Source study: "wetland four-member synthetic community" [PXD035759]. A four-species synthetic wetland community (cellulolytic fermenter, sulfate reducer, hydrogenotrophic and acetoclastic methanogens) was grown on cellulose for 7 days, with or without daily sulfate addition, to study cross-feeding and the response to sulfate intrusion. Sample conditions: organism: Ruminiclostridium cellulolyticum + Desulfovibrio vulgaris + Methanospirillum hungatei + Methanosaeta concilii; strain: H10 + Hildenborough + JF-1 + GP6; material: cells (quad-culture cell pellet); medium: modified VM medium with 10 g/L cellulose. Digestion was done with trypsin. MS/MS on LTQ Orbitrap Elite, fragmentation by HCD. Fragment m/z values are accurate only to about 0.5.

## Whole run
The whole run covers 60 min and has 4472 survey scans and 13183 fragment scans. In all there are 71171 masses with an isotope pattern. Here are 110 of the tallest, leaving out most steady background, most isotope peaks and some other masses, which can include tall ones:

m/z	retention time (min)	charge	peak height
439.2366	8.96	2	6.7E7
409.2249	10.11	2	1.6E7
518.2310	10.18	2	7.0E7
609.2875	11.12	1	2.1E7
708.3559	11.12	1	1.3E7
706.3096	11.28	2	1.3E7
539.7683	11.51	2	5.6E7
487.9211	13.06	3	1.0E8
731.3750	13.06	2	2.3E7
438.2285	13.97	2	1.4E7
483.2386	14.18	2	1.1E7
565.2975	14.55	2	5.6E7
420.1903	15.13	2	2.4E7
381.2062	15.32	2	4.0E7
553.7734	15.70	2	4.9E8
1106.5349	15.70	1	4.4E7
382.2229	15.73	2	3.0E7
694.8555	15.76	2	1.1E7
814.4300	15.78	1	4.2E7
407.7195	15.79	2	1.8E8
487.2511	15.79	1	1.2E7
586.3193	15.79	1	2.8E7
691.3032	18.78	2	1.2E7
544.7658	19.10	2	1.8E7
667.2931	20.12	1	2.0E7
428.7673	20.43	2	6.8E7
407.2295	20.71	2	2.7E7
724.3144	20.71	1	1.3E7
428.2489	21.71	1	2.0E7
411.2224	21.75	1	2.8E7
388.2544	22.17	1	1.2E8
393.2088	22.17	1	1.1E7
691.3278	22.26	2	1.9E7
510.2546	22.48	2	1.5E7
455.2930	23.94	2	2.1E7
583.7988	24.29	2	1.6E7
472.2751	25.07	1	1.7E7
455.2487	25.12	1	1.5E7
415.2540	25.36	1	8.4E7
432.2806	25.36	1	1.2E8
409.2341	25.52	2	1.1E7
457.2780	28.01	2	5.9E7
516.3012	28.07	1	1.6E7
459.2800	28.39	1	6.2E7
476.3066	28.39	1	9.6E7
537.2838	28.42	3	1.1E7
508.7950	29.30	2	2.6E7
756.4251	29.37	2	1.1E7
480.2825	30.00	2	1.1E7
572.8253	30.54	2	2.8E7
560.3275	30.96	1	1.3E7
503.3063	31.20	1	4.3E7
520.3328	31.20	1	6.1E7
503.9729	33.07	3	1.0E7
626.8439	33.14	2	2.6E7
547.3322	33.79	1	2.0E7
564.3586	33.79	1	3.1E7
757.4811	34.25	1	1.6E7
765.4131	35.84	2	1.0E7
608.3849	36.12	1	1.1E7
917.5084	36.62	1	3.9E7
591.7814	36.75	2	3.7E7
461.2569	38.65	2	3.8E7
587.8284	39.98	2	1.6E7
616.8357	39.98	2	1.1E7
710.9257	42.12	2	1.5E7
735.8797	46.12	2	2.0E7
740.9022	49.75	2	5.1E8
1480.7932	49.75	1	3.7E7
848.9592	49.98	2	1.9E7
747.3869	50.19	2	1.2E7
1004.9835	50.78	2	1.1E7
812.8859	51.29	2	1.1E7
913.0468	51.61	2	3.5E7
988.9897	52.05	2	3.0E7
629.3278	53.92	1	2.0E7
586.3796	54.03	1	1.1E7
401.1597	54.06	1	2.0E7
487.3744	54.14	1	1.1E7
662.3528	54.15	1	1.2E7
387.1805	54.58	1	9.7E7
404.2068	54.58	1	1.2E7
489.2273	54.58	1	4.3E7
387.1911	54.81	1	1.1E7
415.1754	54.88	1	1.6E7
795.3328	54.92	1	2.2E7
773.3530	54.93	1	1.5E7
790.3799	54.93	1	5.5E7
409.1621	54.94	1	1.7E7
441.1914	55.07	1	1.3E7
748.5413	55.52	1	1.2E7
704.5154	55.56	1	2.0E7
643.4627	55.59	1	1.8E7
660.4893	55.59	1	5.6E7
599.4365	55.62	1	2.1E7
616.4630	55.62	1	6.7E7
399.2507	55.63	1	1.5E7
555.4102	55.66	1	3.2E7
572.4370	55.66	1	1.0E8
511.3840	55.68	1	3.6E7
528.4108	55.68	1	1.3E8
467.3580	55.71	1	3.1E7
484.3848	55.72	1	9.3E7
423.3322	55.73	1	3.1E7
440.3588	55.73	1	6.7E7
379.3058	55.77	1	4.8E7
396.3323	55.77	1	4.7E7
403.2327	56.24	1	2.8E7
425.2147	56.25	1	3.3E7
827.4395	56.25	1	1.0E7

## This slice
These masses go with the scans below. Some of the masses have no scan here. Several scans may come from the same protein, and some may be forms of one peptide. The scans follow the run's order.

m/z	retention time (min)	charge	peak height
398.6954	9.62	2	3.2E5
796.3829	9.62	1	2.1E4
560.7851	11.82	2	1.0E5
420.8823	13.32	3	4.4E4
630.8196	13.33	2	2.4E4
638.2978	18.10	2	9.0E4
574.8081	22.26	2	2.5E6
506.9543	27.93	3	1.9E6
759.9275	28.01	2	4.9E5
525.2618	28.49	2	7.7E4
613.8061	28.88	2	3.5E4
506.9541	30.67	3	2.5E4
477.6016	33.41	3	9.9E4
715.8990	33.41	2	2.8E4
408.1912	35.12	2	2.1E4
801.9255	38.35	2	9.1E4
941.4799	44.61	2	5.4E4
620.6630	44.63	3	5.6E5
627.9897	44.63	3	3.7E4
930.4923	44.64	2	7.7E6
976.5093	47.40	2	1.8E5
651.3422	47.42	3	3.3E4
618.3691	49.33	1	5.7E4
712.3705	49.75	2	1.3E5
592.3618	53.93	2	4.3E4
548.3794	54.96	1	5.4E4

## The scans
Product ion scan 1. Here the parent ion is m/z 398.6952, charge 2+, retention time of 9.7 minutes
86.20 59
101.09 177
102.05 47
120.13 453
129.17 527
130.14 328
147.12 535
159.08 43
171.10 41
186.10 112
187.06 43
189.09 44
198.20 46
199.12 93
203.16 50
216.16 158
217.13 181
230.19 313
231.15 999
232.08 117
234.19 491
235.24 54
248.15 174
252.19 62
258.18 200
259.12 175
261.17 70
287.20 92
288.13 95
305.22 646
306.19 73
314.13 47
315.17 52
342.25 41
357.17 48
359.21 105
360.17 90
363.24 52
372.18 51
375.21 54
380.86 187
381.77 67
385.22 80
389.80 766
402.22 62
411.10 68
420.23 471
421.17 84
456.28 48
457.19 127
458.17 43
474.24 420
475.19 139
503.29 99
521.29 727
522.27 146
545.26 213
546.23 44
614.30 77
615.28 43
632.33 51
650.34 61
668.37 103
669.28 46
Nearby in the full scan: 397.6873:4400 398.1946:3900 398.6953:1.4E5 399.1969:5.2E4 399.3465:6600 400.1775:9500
Annotation:
101.09 → a1
120.13 → immonium F
129.17 → y1-H2O
147.12 → y1
216.16 → y2-H2O
217.13 → y2-NH3
234.19 → y2
248.15 → a2
258.18 → b2-H2O
261.17 → y5²⁺
287.20 → y3-H2O
288.13 → y3-NH3
305.22 → y3
359.21 → b3-H2O
389.80 → p-H2O²⁺
402.22 → y4-H2O
420.23 → y4
421.17 → y4 isotope
474.24 → b4-H2O
503.29 → y5-H2O
521.29 → y5
522.27 → y5 isotope
545.26 → b5-H2O
632.33 → b6-H2O
668.37 → y6
669.28 → y6 isotope
Candidates, best first:
1. QFTDASK	confident, 99%

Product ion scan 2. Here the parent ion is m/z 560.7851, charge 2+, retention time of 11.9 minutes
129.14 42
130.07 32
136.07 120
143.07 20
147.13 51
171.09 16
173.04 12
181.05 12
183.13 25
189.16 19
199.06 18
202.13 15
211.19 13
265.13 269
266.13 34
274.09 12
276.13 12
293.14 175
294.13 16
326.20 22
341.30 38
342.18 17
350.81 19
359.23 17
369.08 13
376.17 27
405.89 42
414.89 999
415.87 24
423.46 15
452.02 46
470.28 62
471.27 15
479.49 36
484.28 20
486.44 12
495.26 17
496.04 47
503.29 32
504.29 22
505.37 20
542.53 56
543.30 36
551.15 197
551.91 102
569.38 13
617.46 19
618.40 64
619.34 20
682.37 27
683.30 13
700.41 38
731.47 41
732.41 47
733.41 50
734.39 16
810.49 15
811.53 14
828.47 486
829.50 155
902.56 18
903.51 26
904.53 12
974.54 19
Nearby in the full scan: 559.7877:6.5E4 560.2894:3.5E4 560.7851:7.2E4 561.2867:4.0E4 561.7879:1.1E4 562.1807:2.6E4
Annotation:
129.14 → y1-H2O
147.13 → y1
265.13 → a2
293.14 → b2
414.89 → y7²⁺
470.28 → y8-H2O²⁺
731.47 → y6
828.47 → y7
829.50 → y7 isotope
Candidates, best first:
1. YEPIDRAEK	confident, 99%

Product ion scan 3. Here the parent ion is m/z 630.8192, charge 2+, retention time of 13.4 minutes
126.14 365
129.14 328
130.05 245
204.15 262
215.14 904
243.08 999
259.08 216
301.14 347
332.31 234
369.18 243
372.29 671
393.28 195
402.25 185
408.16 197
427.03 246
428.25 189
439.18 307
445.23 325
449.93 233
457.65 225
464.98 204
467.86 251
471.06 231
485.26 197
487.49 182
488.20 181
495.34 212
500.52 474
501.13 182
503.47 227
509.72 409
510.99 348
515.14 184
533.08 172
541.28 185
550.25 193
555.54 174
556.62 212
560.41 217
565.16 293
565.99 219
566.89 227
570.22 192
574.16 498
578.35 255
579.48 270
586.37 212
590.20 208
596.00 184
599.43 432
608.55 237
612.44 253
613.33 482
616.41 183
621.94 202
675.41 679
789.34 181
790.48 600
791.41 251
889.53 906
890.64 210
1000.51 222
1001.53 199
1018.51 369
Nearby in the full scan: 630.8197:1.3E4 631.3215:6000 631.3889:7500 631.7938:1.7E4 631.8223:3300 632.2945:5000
Annotation:
129.14 → y1-H2O
204.15 → y2
215.14 → a2
243.08 → b2
332.31 → y3
372.29 → b3
445.23 → y4 or y8²⁺
509.72 → y9²⁺
560.41 → y5
574.16 → y10²⁺
586.37 → b5
621.94 → p-H2O²⁺
675.41 → y6
790.48 → y7
791.41 → y7 isotope
889.53 → y8
890.64 → y8 isotope
1000.51 → y9-H2O
1018.51 → y9
Candidates, best first:
1. LEEVDDDIKGK	confident, 99%

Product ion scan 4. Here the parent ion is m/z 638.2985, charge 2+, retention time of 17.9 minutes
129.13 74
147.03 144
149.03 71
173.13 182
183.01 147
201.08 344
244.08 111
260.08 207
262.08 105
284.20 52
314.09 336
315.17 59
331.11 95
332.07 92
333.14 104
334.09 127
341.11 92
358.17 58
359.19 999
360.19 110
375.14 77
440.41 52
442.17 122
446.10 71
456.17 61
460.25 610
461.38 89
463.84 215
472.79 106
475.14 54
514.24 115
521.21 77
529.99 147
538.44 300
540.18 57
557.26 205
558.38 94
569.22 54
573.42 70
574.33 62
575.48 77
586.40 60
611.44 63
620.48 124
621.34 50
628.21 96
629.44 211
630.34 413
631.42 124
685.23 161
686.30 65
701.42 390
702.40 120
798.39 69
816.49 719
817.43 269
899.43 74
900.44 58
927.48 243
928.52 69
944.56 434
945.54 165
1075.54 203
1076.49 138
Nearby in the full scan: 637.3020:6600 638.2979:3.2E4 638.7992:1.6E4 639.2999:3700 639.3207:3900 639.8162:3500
Annotation: no ion series assigned
Candidates, best first: not identified

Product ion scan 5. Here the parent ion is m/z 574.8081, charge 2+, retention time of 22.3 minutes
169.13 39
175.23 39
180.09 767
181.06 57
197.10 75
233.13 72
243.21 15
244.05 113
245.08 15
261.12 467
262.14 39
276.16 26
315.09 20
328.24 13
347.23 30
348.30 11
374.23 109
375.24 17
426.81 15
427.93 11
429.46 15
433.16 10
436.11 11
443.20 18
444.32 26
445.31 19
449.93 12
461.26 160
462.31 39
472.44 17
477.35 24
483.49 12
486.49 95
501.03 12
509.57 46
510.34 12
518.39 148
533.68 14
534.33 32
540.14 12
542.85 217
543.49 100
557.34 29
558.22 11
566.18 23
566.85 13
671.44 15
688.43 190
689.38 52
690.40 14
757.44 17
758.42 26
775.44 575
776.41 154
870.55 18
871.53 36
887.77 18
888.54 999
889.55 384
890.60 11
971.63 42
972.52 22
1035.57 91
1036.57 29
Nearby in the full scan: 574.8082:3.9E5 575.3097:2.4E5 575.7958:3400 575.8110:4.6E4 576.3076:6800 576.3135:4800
Annotation:
175.23 → y1
233.13 → a2
261.12 → b2
276.16 → y2
347.23 → y3
374.23 → b3
375.24 → b3 isotope
461.26 → y4 or b4
518.39 → y9²⁺
688.43 → y6 or b6
758.42 → y7-NH3
775.44 → y7
776.41 → y7 isotope
871.53 → y8-NH3
888.54 → y8
889.55 → y8 isotope
1035.57 → y9
1036.57 → y9 isotope
Candidates, best first:
1. IM[+15.9949]LSNINATR	confident, 99%

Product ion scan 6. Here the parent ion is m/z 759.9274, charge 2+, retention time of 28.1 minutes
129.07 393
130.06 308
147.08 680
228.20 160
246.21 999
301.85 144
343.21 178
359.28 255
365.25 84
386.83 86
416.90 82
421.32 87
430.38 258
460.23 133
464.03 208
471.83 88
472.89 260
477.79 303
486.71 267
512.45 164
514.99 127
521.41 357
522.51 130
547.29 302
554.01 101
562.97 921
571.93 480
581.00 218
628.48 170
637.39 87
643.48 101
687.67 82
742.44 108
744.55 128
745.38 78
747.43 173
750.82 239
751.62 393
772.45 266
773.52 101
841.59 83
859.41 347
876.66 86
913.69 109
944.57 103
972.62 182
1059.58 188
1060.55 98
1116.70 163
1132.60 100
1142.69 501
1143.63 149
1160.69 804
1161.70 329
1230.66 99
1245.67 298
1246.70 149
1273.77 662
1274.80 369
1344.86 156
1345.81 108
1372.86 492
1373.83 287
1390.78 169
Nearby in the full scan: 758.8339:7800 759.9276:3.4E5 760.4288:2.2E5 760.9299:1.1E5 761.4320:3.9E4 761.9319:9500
Annotation:
129.07 → y1-H2O
147.08 → y1
228.20 → y2-H2O
246.21 → y2
343.21 → b3
359.28 → y3
386.83 → b7²⁺
460.23 → y4
547.29 → y5
581.00 → b11²⁺
637.39 → b12²⁺
643.48 → b6 or y6-NH3
747.43 → y7
750.82 → p-H2O²⁺
772.45 → b7
773.52 → b7 isotope
841.59 → b8-H2O
859.41 → b8
876.66 → y8
944.57 → a9
972.62 → b9
1059.58 → b10
1060.55 → b10 isotope
1142.69 → b11-H2O
1160.69 → b11
1161.70 → b11 isotope
1273.77 → b12
1274.80 → b12 isotope
1372.86 → b13
1373.83 → b13 isotope
Candidates, best first:
1. VSRNSVESISTIVK	confident, 99%

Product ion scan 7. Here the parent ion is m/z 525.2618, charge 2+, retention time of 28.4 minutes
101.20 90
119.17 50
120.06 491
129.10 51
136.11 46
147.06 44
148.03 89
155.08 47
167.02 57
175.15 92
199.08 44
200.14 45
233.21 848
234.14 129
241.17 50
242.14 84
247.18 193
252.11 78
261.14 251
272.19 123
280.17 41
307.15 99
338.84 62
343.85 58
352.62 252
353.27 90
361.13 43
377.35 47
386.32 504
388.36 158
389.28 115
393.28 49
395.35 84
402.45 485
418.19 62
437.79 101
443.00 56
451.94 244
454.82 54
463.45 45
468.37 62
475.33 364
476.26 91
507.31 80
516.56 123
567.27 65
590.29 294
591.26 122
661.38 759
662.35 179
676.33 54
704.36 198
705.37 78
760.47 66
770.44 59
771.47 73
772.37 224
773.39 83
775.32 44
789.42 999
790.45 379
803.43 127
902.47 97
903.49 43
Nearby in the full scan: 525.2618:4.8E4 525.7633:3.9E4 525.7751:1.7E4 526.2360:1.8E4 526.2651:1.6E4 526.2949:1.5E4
Annotation:
175.15 → y1
233.21 → a2
261.14 → b2
386.32 → y7-H2O²⁺
389.28 → b3
395.35 → y7²⁺
418.19 → y3
451.94 → y8²⁺
475.33 → y4
476.26 → y4 isotope
516.56 → p-H2O²⁺
590.29 → y5
591.26 → y5 isotope
661.38 → y6
662.35 → y6 isotope
771.47 → y7-H2O
772.37 → y7-NH3
773.39 → y7-NH3 isotope
789.42 → y7
790.45 → y7 isotope
902.47 → y8
903.49 → y8 isotope
Candidates, best first:
1. FLQADGGWR	confident, 99%

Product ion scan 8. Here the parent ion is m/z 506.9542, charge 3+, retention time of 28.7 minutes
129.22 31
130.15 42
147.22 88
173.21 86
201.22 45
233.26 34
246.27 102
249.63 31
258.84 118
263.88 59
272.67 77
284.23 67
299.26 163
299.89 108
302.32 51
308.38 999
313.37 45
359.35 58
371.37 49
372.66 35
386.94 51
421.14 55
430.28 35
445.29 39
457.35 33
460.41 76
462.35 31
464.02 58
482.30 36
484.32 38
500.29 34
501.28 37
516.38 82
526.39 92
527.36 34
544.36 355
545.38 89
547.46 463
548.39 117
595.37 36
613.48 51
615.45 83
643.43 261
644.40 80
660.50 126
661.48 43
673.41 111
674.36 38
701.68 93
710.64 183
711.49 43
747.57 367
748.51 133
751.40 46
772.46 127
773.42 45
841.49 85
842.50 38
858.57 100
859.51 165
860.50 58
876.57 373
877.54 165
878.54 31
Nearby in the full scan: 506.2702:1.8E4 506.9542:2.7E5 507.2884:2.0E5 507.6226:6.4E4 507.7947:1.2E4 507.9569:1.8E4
Same neutral mass as scan 6, at another charge. Recurring here: scan 6's b8, y1, y2, y3, y4, y5, y7 and y8.
Annotation:
129.22 → y1-H2O
130.15 → y1-NH3
147.22 → y1
246.27 → y2
272.67 → b5²⁺
359.35 → y3
386.94 → b7²⁺
457.35 → b4
460.41 → y4
516.38 → a5
526.39 → b5-H2O
544.36 → b5
545.38 → b5 isotope
547.46 → y5
548.39 → y5 isotope
615.45 → a6
643.43 → b6
644.40 → b6 isotope
660.50 → y6
661.48 → y6 isotope
701.68 → y13-H2O²⁺
710.64 → y13²⁺
747.57 → y7
748.51 → y7 isotope
772.46 → b7
773.42 → b7 isotope
841.49 → b8-H2O
858.57 → y8-H2O
859.51 → b8
860.50 → b8 isotope
876.57 → y8
877.54 → y8 isotope
Candidates, best first:
1. VSRNSVESISTIVK	confident, 99%

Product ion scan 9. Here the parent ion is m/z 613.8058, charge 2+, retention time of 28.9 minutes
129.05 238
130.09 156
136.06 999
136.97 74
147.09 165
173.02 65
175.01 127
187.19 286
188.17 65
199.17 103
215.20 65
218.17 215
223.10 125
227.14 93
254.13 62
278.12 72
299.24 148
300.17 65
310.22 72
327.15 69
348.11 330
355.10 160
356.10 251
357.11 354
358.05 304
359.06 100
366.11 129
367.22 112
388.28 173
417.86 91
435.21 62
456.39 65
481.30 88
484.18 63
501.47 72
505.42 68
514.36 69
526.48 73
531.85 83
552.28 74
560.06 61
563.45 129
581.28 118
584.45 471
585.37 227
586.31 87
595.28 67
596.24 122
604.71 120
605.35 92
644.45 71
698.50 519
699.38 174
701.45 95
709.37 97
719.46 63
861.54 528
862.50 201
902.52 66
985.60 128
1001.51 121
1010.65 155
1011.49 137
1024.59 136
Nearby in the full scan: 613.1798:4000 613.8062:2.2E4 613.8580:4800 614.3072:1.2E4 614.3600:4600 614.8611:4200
Annotation:
129.05 → y1-H2O
136.06 → immonium Y
147.09 → y1
175.01 → a2
218.17 → y2
348.11 → b3-H2O
366.11 → b3
388.28 → y4
584.45 → y6
585.37 → y6 isotope
604.71 → p-H2O²⁺
698.50 → y7
699.38 → y7 isotope
861.54 → y8
862.50 → y8 isotope
1024.59 → y9
Candidates, best first:
1. DSYYNPVGIAK	confident, 99%

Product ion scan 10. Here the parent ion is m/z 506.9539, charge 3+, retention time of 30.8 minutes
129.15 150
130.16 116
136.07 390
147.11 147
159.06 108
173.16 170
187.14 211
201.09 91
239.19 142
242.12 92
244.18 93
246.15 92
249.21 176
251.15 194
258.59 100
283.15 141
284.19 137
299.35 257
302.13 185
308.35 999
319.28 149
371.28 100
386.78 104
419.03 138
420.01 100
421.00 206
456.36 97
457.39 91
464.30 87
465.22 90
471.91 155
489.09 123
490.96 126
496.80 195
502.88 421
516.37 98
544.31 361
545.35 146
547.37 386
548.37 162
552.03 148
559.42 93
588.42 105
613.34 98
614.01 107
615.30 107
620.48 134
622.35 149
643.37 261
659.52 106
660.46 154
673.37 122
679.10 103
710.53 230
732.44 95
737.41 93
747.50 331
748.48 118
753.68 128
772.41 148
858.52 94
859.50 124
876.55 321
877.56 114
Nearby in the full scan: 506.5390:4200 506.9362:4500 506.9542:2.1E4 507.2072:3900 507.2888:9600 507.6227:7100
Same neutral mass as scan 6, at another charge, but 3 min later. Shared peaks include scan 6's b7, b7²⁺, b8, y1, y2, y5, y7 and y8.
Annotation:
129.15 → y1-H2O
147.11 → y1
187.14 → b2
246.15 → y2
386.78 → b7²⁺
544.31 → b5
545.35 → b5 isotope
547.37 → y5
548.37 → y5 isotope
643.37 → b6
660.46 → y6
710.53 → y13²⁺
747.50 → y7
748.48 → y7 isotope
772.41 → b7
859.50 → b8
876.55 → y8
877.56 → y8 isotope
Candidates, best first:
1. VSRNSVESISTIVK	confident, 99%

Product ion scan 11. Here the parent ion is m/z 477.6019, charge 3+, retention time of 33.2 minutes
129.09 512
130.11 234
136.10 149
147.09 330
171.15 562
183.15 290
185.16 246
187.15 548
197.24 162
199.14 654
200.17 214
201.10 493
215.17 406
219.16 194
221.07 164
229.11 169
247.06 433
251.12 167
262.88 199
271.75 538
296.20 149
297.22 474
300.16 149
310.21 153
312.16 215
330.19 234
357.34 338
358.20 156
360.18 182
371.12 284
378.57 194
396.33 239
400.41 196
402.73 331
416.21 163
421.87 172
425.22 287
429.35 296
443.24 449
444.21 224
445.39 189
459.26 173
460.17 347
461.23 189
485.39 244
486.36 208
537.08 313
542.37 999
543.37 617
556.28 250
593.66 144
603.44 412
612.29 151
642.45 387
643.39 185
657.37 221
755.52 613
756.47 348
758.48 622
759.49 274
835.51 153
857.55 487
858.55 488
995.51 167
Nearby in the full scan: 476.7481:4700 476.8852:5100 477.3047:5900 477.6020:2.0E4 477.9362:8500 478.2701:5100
Annotation:
129.09 → y1-H2O
147.09 → y1
219.16 → a2
229.11 → b2-H2O or y2-NH3
247.06 → b2
271.75 → y5²⁺
360.18 → b3
429.35 → y8²⁺
443.24 → b4-H2O
542.37 → y5
556.28 → b5-H2O
593.66 → b11²⁺
657.37 → y6
758.48 → y7
759.49 → y7 isotope
857.55 → y8
Candidates, best first:
1. MDITIVTDPAKVK	confident, 99%

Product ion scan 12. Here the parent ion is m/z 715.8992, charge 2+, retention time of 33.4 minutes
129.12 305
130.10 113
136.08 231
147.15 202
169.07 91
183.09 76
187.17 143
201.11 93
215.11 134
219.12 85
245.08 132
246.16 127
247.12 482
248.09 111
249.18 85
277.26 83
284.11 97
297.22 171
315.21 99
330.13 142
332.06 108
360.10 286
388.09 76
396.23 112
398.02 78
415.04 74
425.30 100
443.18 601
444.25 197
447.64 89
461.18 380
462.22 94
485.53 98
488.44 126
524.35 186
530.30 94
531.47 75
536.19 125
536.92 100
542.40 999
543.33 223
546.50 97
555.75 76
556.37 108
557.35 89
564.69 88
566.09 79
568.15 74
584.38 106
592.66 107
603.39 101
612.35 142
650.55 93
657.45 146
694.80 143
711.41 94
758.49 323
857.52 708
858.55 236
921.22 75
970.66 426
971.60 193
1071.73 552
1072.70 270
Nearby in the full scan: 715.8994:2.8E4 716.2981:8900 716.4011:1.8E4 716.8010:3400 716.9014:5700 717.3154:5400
The same neutral mass as scan 11, in a different charge state and at about the same time. Shared peaks include that scan's b2, b3, y1, y5, y6, y7 and y8.
Annotation:
129.12 → y1-H2O
147.15 → y1
219.12 → a2
247.12 → b2
360.10 → b3
443.18 → b4-H2O
444.25 → b4-H2O isotope
461.18 → b4
462.22 → b4 isotope
524.35 → y5-H2O
542.40 → y5
543.33 → y5 isotope
556.37 → b5-H2O
650.55 → y12²⁺
657.45 → y6
758.49 → y7
857.52 → y8
858.55 → y8 isotope
970.66 → y9
971.60 → y9 isotope
1071.73 → y10
1072.70 → y10 isotope
Candidates, best first:
1. MDITIVTDPAKVK	confident, 99%

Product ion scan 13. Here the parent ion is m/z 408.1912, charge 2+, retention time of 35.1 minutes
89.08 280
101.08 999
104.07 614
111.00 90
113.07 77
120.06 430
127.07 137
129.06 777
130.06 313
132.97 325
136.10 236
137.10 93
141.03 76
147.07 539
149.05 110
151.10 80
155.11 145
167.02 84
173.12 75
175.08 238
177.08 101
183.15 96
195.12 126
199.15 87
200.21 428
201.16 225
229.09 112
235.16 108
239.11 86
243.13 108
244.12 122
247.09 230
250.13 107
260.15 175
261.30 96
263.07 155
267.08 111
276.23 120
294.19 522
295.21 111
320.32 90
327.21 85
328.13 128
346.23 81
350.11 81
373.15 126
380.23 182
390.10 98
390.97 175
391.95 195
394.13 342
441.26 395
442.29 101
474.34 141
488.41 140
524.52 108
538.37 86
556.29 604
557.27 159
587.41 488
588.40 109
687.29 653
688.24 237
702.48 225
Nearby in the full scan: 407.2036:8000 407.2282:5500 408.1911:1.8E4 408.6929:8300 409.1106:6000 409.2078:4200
Annotation:
101.08 → a2
104.07 → immonium M
111.00 → b2-H2O
120.06 → immonium F
129.06 → b2
147.07 → y1
260.15 → b3
294.19 → y2
441.26 → y3
442.29 → y3 isotope
556.29 → y4
557.27 → y4 isotope
687.29 → y5
688.24 → y5 isotope
Candidates, best first:
1. GAMDFFK	confident, 99%

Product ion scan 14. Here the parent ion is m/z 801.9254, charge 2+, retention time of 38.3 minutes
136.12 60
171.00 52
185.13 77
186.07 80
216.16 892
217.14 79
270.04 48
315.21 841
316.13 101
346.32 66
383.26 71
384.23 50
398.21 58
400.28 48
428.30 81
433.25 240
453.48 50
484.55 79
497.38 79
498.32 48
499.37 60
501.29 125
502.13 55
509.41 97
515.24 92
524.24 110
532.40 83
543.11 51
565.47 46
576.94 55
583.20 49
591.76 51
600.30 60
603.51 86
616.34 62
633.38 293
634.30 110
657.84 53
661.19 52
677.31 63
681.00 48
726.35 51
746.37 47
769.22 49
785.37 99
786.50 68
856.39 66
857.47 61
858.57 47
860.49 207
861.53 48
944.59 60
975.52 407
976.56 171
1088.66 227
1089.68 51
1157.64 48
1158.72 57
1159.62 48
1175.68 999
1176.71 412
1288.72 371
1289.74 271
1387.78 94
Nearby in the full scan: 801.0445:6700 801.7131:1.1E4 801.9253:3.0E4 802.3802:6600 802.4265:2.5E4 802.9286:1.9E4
Annotation:
216.16 → b2
315.21 → b3
346.32 → y3
400.28 → a4
428.30 → b4
433.25 → y4
497.38 → b5-H2O
515.24 → b5
532.40 → y5
616.34 → y6-NH3
633.38 → y6
634.30 → y6 isotope
726.35 → b7-NH3
746.37 → y7
857.47 → b8
860.49 → y8
861.53 → y8 isotope
975.52 → y9
976.56 → y9 isotope
1088.66 → y10
1089.68 → y10 isotope
1157.64 → y11-H2O
1175.68 → y11
1176.71 → y11 isotope
1288.72 → y12
1289.74 → y12 isotope
1387.78 → y13
Candidates, best first:
1. TNVISLDNITVSGNR	confident, 99%

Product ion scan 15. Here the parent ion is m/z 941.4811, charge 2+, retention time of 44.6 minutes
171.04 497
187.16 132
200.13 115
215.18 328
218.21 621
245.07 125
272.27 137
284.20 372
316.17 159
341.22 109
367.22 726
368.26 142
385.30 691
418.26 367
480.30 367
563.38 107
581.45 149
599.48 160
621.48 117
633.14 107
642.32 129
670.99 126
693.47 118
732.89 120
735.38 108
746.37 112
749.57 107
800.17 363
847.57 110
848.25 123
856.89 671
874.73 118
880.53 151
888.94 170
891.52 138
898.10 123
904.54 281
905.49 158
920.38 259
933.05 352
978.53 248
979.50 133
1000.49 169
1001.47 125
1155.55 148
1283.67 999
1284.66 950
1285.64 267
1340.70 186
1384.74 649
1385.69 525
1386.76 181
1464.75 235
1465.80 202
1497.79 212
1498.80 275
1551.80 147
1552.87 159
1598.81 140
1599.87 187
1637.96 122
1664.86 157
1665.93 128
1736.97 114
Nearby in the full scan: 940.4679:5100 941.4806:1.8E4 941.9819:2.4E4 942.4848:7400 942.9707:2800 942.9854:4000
Annotation:
171.04 → b2
200.13 → y2-H2O
218.21 → y2
284.20 → b3
367.22 → b4-H2O
368.26 → b4-H2O isotope
385.30 → b4
418.26 → y4
480.30 → b5-H2O
581.45 → b6-H2O
599.48 → b6
642.32 → y12²⁺
749.57 → b8-H2O or y14²⁺
800.17 → y15²⁺
847.57 → y16-H2O²⁺
856.89 → y16²⁺
891.52 → y8
904.54 → b9
905.49 → b9 isotope
978.53 → y9
979.50 → y9 isotope
1283.67 → y12
1284.66 → y12 isotope
1384.74 → y13
1385.69 → y13 isotope
1464.75 → b14
1465.80 → b14 isotope
1497.79 → y14
1551.80 → b15
1552.87 → b15 isotope
1598.81 → y15
1664.86 → b16
1665.93 → b16 isotope
Candidates, best first:
1. AVLTITPADSPNFDSIAK + a sodium ion in place of a proton (+21.982 Da) (site open)	probable, 90%

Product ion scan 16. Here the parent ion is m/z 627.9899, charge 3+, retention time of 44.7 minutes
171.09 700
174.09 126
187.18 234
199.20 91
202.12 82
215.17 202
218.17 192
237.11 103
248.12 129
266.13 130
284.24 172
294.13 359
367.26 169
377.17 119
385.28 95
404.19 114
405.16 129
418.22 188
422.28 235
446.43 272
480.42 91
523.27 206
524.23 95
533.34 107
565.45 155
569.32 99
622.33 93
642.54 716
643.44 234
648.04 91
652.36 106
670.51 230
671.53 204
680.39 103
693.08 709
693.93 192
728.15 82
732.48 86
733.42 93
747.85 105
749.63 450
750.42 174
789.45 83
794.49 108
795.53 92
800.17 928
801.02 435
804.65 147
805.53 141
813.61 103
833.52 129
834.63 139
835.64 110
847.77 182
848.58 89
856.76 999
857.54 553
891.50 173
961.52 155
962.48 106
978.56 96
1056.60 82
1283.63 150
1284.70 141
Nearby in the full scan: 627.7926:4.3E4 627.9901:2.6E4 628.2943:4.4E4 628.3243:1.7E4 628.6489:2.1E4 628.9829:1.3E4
Same neutral mass as scan 15, in a different charge state and at about the same time. Shared peaks include scan 15's y2, y4, y8, y9, y12, y12²⁺, y15²⁺ and y16²⁺.
Annotation:
171.09 → b2
218.17 → y2
284.24 → b3
367.26 → b4-H2O
385.28 → b4
418.22 → y4
446.43 → y8²⁺
533.34 → y5
622.33 → p-H2O³⁺
642.54 → y12²⁺
680.39 → y6
693.08 → y13²⁺
749.63 → y14²⁺
794.49 → y7
800.17 → y15²⁺
856.76 → y16²⁺
891.50 → y8
961.52 → y9-NH3
962.48 → y9-NH3 isotope
978.56 → y9
1283.63 → y12
1284.70 → y12 isotope
Candidates, best first:
1. AVLTITPADSPNFDSIAK + a sodium ion in place of a proton (+21.982 Da) (site open)	probable, 90%

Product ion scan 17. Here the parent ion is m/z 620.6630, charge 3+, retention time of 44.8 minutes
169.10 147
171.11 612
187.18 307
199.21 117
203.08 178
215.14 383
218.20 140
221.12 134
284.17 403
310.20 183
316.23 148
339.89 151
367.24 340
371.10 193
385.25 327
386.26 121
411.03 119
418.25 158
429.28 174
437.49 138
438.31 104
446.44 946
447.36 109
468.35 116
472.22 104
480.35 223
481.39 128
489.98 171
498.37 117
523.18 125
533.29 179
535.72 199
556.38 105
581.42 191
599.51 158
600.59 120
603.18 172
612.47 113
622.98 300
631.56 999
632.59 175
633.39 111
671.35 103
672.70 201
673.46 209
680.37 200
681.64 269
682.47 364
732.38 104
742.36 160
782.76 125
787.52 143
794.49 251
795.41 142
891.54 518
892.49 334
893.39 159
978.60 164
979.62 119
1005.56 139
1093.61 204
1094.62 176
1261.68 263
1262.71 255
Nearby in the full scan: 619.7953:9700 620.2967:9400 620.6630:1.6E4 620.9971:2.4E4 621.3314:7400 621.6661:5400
Relative to scan 15, the neutral mass is about 21.98 Da lighter. Shared peaks include scan 15's b2, b3, b4, b6, y2, y4, y8 and y9. Shifted by that mass, divided by the ion's charge: scan 15's y12 to 1261.68, y12²⁺ to 631.56.
Annotation:
171.11 → b2
218.20 → y2
284.17 → b3
367.24 → b4-H2O
385.25 → b4
386.26 → b4 isotope
418.25 → y4
446.44 → y8²⁺
480.35 → b5-H2O
489.98 → y9²⁺
498.37 → b5
533.29 → y5
581.42 → b6-H2O
599.51 → b6
631.56 → y12²⁺
680.37 → y6
794.49 → y7
795.41 → y7 isotope
891.54 → y8
892.49 → y8 isotope
978.60 → y9
979.62 → y9 isotope
1093.61 → y10
1094.62 → y10 isotope
1261.68 → y12
1262.71 → y12 isotope
Candidates, best first:
1. AVLTITPADSPNFDSIAK	confident, 99%

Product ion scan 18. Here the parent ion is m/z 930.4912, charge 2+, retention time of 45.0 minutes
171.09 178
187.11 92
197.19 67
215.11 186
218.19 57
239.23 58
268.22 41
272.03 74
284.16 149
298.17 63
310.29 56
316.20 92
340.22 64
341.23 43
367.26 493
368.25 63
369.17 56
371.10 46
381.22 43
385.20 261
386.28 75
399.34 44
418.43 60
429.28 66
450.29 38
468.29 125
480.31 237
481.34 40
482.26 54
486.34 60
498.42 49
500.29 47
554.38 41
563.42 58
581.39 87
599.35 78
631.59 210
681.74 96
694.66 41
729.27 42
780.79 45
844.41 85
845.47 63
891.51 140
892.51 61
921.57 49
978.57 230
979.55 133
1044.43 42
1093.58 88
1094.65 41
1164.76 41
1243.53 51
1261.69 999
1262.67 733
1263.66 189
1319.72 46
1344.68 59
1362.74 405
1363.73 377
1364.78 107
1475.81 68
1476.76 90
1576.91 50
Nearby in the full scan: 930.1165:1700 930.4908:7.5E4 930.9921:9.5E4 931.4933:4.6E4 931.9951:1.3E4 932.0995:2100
The same neutral mass as scan 17, in a different charge state and at about the same time. Shared peaks include scan 17's b6, y2, y4, y8, y9, y10, y12 and y12²⁺.
Annotation:
171.09 → b2
218.19 → y2
284.16 → b3
367.26 → b4-H2O
385.20 → b4
386.28 → b4 isotope
418.43 → y4
480.31 → b5-H2O
481.34 → b5-H2O isotope
498.42 → b5
581.39 → b6-H2O
599.35 → b6
631.59 → y12²⁺
681.74 → y13²⁺
891.51 → y8
892.51 → y8 isotope
921.57 → p-H2O²⁺
978.57 → y9
979.55 → y9 isotope
1093.58 → y10
1094.65 → y10 isotope
1261.69 → y12
1262.67 → y12 isotope
1344.68 → y13-H2O
1362.74 → y13
1363.73 → y13 isotope
1475.81 → y14
1576.91 → y15
Candidates, best first:
1. AVLTITPADSPNFDSIAK	confident, 99%

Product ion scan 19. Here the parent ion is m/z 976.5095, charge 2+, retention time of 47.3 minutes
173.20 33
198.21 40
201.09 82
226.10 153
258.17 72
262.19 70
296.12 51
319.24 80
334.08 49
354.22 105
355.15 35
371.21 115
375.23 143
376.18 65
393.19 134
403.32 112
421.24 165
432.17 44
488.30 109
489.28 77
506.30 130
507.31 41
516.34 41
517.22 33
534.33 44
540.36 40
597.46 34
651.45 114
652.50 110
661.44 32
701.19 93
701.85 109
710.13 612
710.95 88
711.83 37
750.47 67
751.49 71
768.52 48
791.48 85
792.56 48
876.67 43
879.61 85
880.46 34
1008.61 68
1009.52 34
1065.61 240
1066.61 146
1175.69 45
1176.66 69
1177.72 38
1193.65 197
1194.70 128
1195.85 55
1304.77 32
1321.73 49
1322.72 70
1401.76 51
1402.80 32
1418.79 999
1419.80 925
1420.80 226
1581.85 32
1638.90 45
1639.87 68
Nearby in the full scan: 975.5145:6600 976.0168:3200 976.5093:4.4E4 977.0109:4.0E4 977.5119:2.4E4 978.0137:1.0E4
Annotation:
173.20 → a2
201.09 → b2
262.19 → y2
296.12 → b3-H2O
354.22 → b4-NH3
355.15 → b4-NH3 isotope
371.21 → b4
375.23 → y3
488.30 → y4
506.30 → a5
516.34 → b5-H2O
534.33 → b5
597.46 → y10²⁺
651.45 → y5
661.44 → y11²⁺
701.19 → y12-H2O²⁺
710.13 → y12²⁺
750.47 → y6
791.48 → y13²⁺
876.67 → y15²⁺
879.61 → y7
880.46 → y7 isotope
1008.61 → y8
1009.52 → y8 isotope
1065.61 → y9
1066.61 → y9 isotope
1175.69 → y10-H2O
1176.66 → y10-NH3
1177.72 → y10-NH3 isotope
1193.65 → y10
1194.70 → y10 isotope
1304.77 → y11-NH3
1321.73 → y11
1401.76 → y12-NH3
1402.80 → y12-NH3 isotope
1418.79 → y12
1419.80 → y12 isotope
1581.85 → y13
1638.90 → y14
Candidates, best first:
1. ISLGYPQQGEEVYILSR	confident, 99%

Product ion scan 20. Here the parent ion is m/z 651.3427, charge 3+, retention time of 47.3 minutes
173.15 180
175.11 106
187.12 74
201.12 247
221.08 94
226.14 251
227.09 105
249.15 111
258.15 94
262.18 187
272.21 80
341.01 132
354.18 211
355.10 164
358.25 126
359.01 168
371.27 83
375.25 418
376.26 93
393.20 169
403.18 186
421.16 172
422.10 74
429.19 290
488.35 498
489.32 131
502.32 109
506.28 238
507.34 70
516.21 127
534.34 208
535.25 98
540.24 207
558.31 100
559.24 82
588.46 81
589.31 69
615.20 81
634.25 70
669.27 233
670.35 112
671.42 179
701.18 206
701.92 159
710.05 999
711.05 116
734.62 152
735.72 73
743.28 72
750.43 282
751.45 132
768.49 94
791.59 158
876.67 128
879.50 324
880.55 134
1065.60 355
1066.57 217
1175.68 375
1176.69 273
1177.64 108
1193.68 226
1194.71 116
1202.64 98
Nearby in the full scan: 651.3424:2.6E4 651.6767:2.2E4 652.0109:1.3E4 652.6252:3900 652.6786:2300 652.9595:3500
The same neutral mass as scan 19, at another charge and at about the same time. Shared peaks include that scan's y4, y6, y7, y9, y10, y12²⁺, y13²⁺ and y15²⁺.
Annotation:
173.15 → a2
175.11 → y1
201.12 → b2
262.18 → y2
358.25 → y3-NH3
371.27 → b4
375.25 → y3
376.26 → y3 isotope
488.35 → y4
489.32 → y4 isotope
506.28 → a5
516.21 → b5-H2O
534.34 → b5
535.25 → b5 isotope
588.46 → y10-H2O²⁺
634.25 → y5-NH3
710.05 → y12²⁺
750.43 → y6
751.45 → y6 isotope
791.59 → y13²⁺
876.67 → y15²⁺
879.50 → y7
880.55 → y7 isotope
1065.60 → y9
1066.57 → y9 isotope
1193.68 → y10
1194.71 → y10 isotope
1202.64 → b11
Candidates, best first:
1. ISLGYPQQGEEVYILSR	confident, 99%

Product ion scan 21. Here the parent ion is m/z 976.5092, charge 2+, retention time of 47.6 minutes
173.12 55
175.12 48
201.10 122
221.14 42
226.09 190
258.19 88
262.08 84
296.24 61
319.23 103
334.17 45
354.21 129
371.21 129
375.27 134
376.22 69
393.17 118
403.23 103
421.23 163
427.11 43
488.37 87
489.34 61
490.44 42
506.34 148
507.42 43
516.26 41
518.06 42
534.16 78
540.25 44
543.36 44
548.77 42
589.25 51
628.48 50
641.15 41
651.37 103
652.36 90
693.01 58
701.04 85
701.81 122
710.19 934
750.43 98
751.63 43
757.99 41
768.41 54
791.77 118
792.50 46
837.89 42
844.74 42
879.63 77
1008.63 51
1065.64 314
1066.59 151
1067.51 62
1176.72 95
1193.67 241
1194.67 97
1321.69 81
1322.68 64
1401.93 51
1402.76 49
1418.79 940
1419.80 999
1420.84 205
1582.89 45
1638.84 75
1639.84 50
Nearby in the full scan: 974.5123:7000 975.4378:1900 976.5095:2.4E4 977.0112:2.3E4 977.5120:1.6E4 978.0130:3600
Same precursor as scan 19 and at about the same time. The peaks in common include that scan's y8, y9, y10, y11, y12, y12²⁺, y13²⁺ and y14.
Annotation:
173.12 → a2
175.12 → y1
201.10 → b2
262.08 → y2
296.24 → b3-H2O
354.21 → b4-NH3
371.21 → b4
375.27 → y3
488.37 → y4
506.34 → a5
516.26 → b5-H2O
534.16 → b5
651.37 → y5
701.04 → y12-H2O²⁺
710.19 → y12²⁺
750.43 → y6
751.63 → y6 isotope
791.77 → y13²⁺
879.63 → y7
1008.63 → y8
1065.64 → y9
1066.59 → y9 isotope
1193.67 → y10
1194.67 → y10 isotope
1321.69 → y11
1322.68 → y11 isotope
1418.79 → y12
1419.80 → y12 isotope
1638.84 → y14
1639.84 → y14 isotope
Candidates, best first:
1. ISLGYPQQGEEVYILSR	confident, 99%

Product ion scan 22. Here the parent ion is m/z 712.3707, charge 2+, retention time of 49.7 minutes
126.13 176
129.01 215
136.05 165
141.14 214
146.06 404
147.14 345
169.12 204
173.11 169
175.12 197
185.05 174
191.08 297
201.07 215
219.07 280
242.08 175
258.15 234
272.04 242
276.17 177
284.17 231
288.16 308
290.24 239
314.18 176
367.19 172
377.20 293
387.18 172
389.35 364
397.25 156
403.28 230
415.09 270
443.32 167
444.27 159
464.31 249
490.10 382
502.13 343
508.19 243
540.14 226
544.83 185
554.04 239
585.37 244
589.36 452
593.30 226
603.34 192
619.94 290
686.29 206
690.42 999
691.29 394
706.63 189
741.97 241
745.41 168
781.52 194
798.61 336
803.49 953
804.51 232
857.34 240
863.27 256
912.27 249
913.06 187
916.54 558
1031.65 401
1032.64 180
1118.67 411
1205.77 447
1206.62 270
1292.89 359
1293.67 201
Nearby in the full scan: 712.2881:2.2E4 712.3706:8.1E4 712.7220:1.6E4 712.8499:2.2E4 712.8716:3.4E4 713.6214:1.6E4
Annotation:
147.14 → y1
191.08 → a2
201.07 → b2-H2O
219.07 → b2
258.15 → y2-H2O
276.17 → y2
288.16 → b3-H2O
389.35 → y3
490.10 → b5-H2O
508.19 → b5
589.36 → y5
593.30 → a6
603.34 → y11²⁺ or b6-H2O
690.42 → y6
691.29 → y6 isotope
803.49 → y7
804.51 → y7 isotope
916.54 → y8
1031.65 → y9
1032.64 → y9 isotope
1118.67 → y10
1205.77 → y11
1206.62 → y11 isotope
1292.89 → y12
Candidates, best first:
1. MSSSDILTSIIEK	confident, 99%

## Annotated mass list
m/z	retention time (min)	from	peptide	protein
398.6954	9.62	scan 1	QFTDASK	cellulase (B8I5Z4)
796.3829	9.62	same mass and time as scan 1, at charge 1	QFTDASK	cellulase (B8I5Z4)
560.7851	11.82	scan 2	YEPIDRAEK	cellulase (B8I5Z4)
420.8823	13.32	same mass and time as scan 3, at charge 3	LEEVDDDIKGK	cdhC
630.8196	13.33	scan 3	LEEVDDDIKGK	cdhC
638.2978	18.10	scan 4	unknown	-
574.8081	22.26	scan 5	IM[+15.9949]LSNINATR	cellulase (B8I5Z4)
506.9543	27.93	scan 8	VSRNSVESISTIVK	cellulase (B8I5Z4)
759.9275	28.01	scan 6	VSRNSVESISTIVK	cellulase (B8I5Z4)
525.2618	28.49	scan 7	FLQADGGWR	cdhC
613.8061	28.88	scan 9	DSYYNPVGIAK	cellulase (B8I5Z4)
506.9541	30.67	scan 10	VSRNSVESISTIVK	cellulase (B8I5Z4)
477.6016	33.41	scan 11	MDITIVTDPAKVK	cdhC
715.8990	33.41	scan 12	MDITIVTDPAKVK	cdhC
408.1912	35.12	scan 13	GAMDFFK	cellulase (B8I5Z4)
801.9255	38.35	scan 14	TNVISLDNITVSGNR	cellulase (B8I5Z4)
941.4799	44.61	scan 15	AVLTITPADSPNFDSIAK, carrying a sodium ion in place of a proton (+21.982 Da) at an undetermined site	cellulase (B8I5Z4)
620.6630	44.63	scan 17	AVLTITPADSPNFDSIAK	cellulase (B8I5Z4)
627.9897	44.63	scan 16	AVLTITPADSPNFDSIAK, carrying a sodium ion in place of a proton (+21.982 Da) at an undetermined site	cellulase (B8I5Z4)
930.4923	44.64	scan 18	AVLTITPADSPNFDSIAK	cellulase (B8I5Z4)
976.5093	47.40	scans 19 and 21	ISLGYPQQGEEVYILSR	ATPase associated with various cellular activities AAA_3 (B8I2R7)
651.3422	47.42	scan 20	ISLGYPQQGEEVYILSR	ATPase associated with various cellular activities AAA_3 (B8I2R7)
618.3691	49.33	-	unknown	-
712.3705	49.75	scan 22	MSSSDILTSIIEK	ATPase associated with various cellular activities AAA_3 (B8I2R7)
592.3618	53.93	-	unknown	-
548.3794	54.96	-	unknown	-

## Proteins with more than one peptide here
- Scans 1, 2, 5, 6, 8, 9, 10, 13, 14, 15, 16, 17 and 18: 8 peptides of cellulase (Ccel_0428, B8I5Z4). These scans cover residues 159-165, 375-383, 511-528, 546-560, 633-642, 816-826 and 875-895 of its 930 residues.
- Scans 3, 7, 11 and 12: 3 peptides of Acetyl-CoA decarbonylase/synthase complex subunit beta (cdhC, F4C0K6, Methanothrix soehngenii). These scans cover residues 147-159, 341-349 and 416-426 of its 468 residues.
- Scans 19, 20, 21 and 22: 2 peptides of ATPase associated with various cellular activities AAA_3 (Ccel_1709, B8I2R7). These scans cover residues 173-189 and 297-309 of its 321 residues.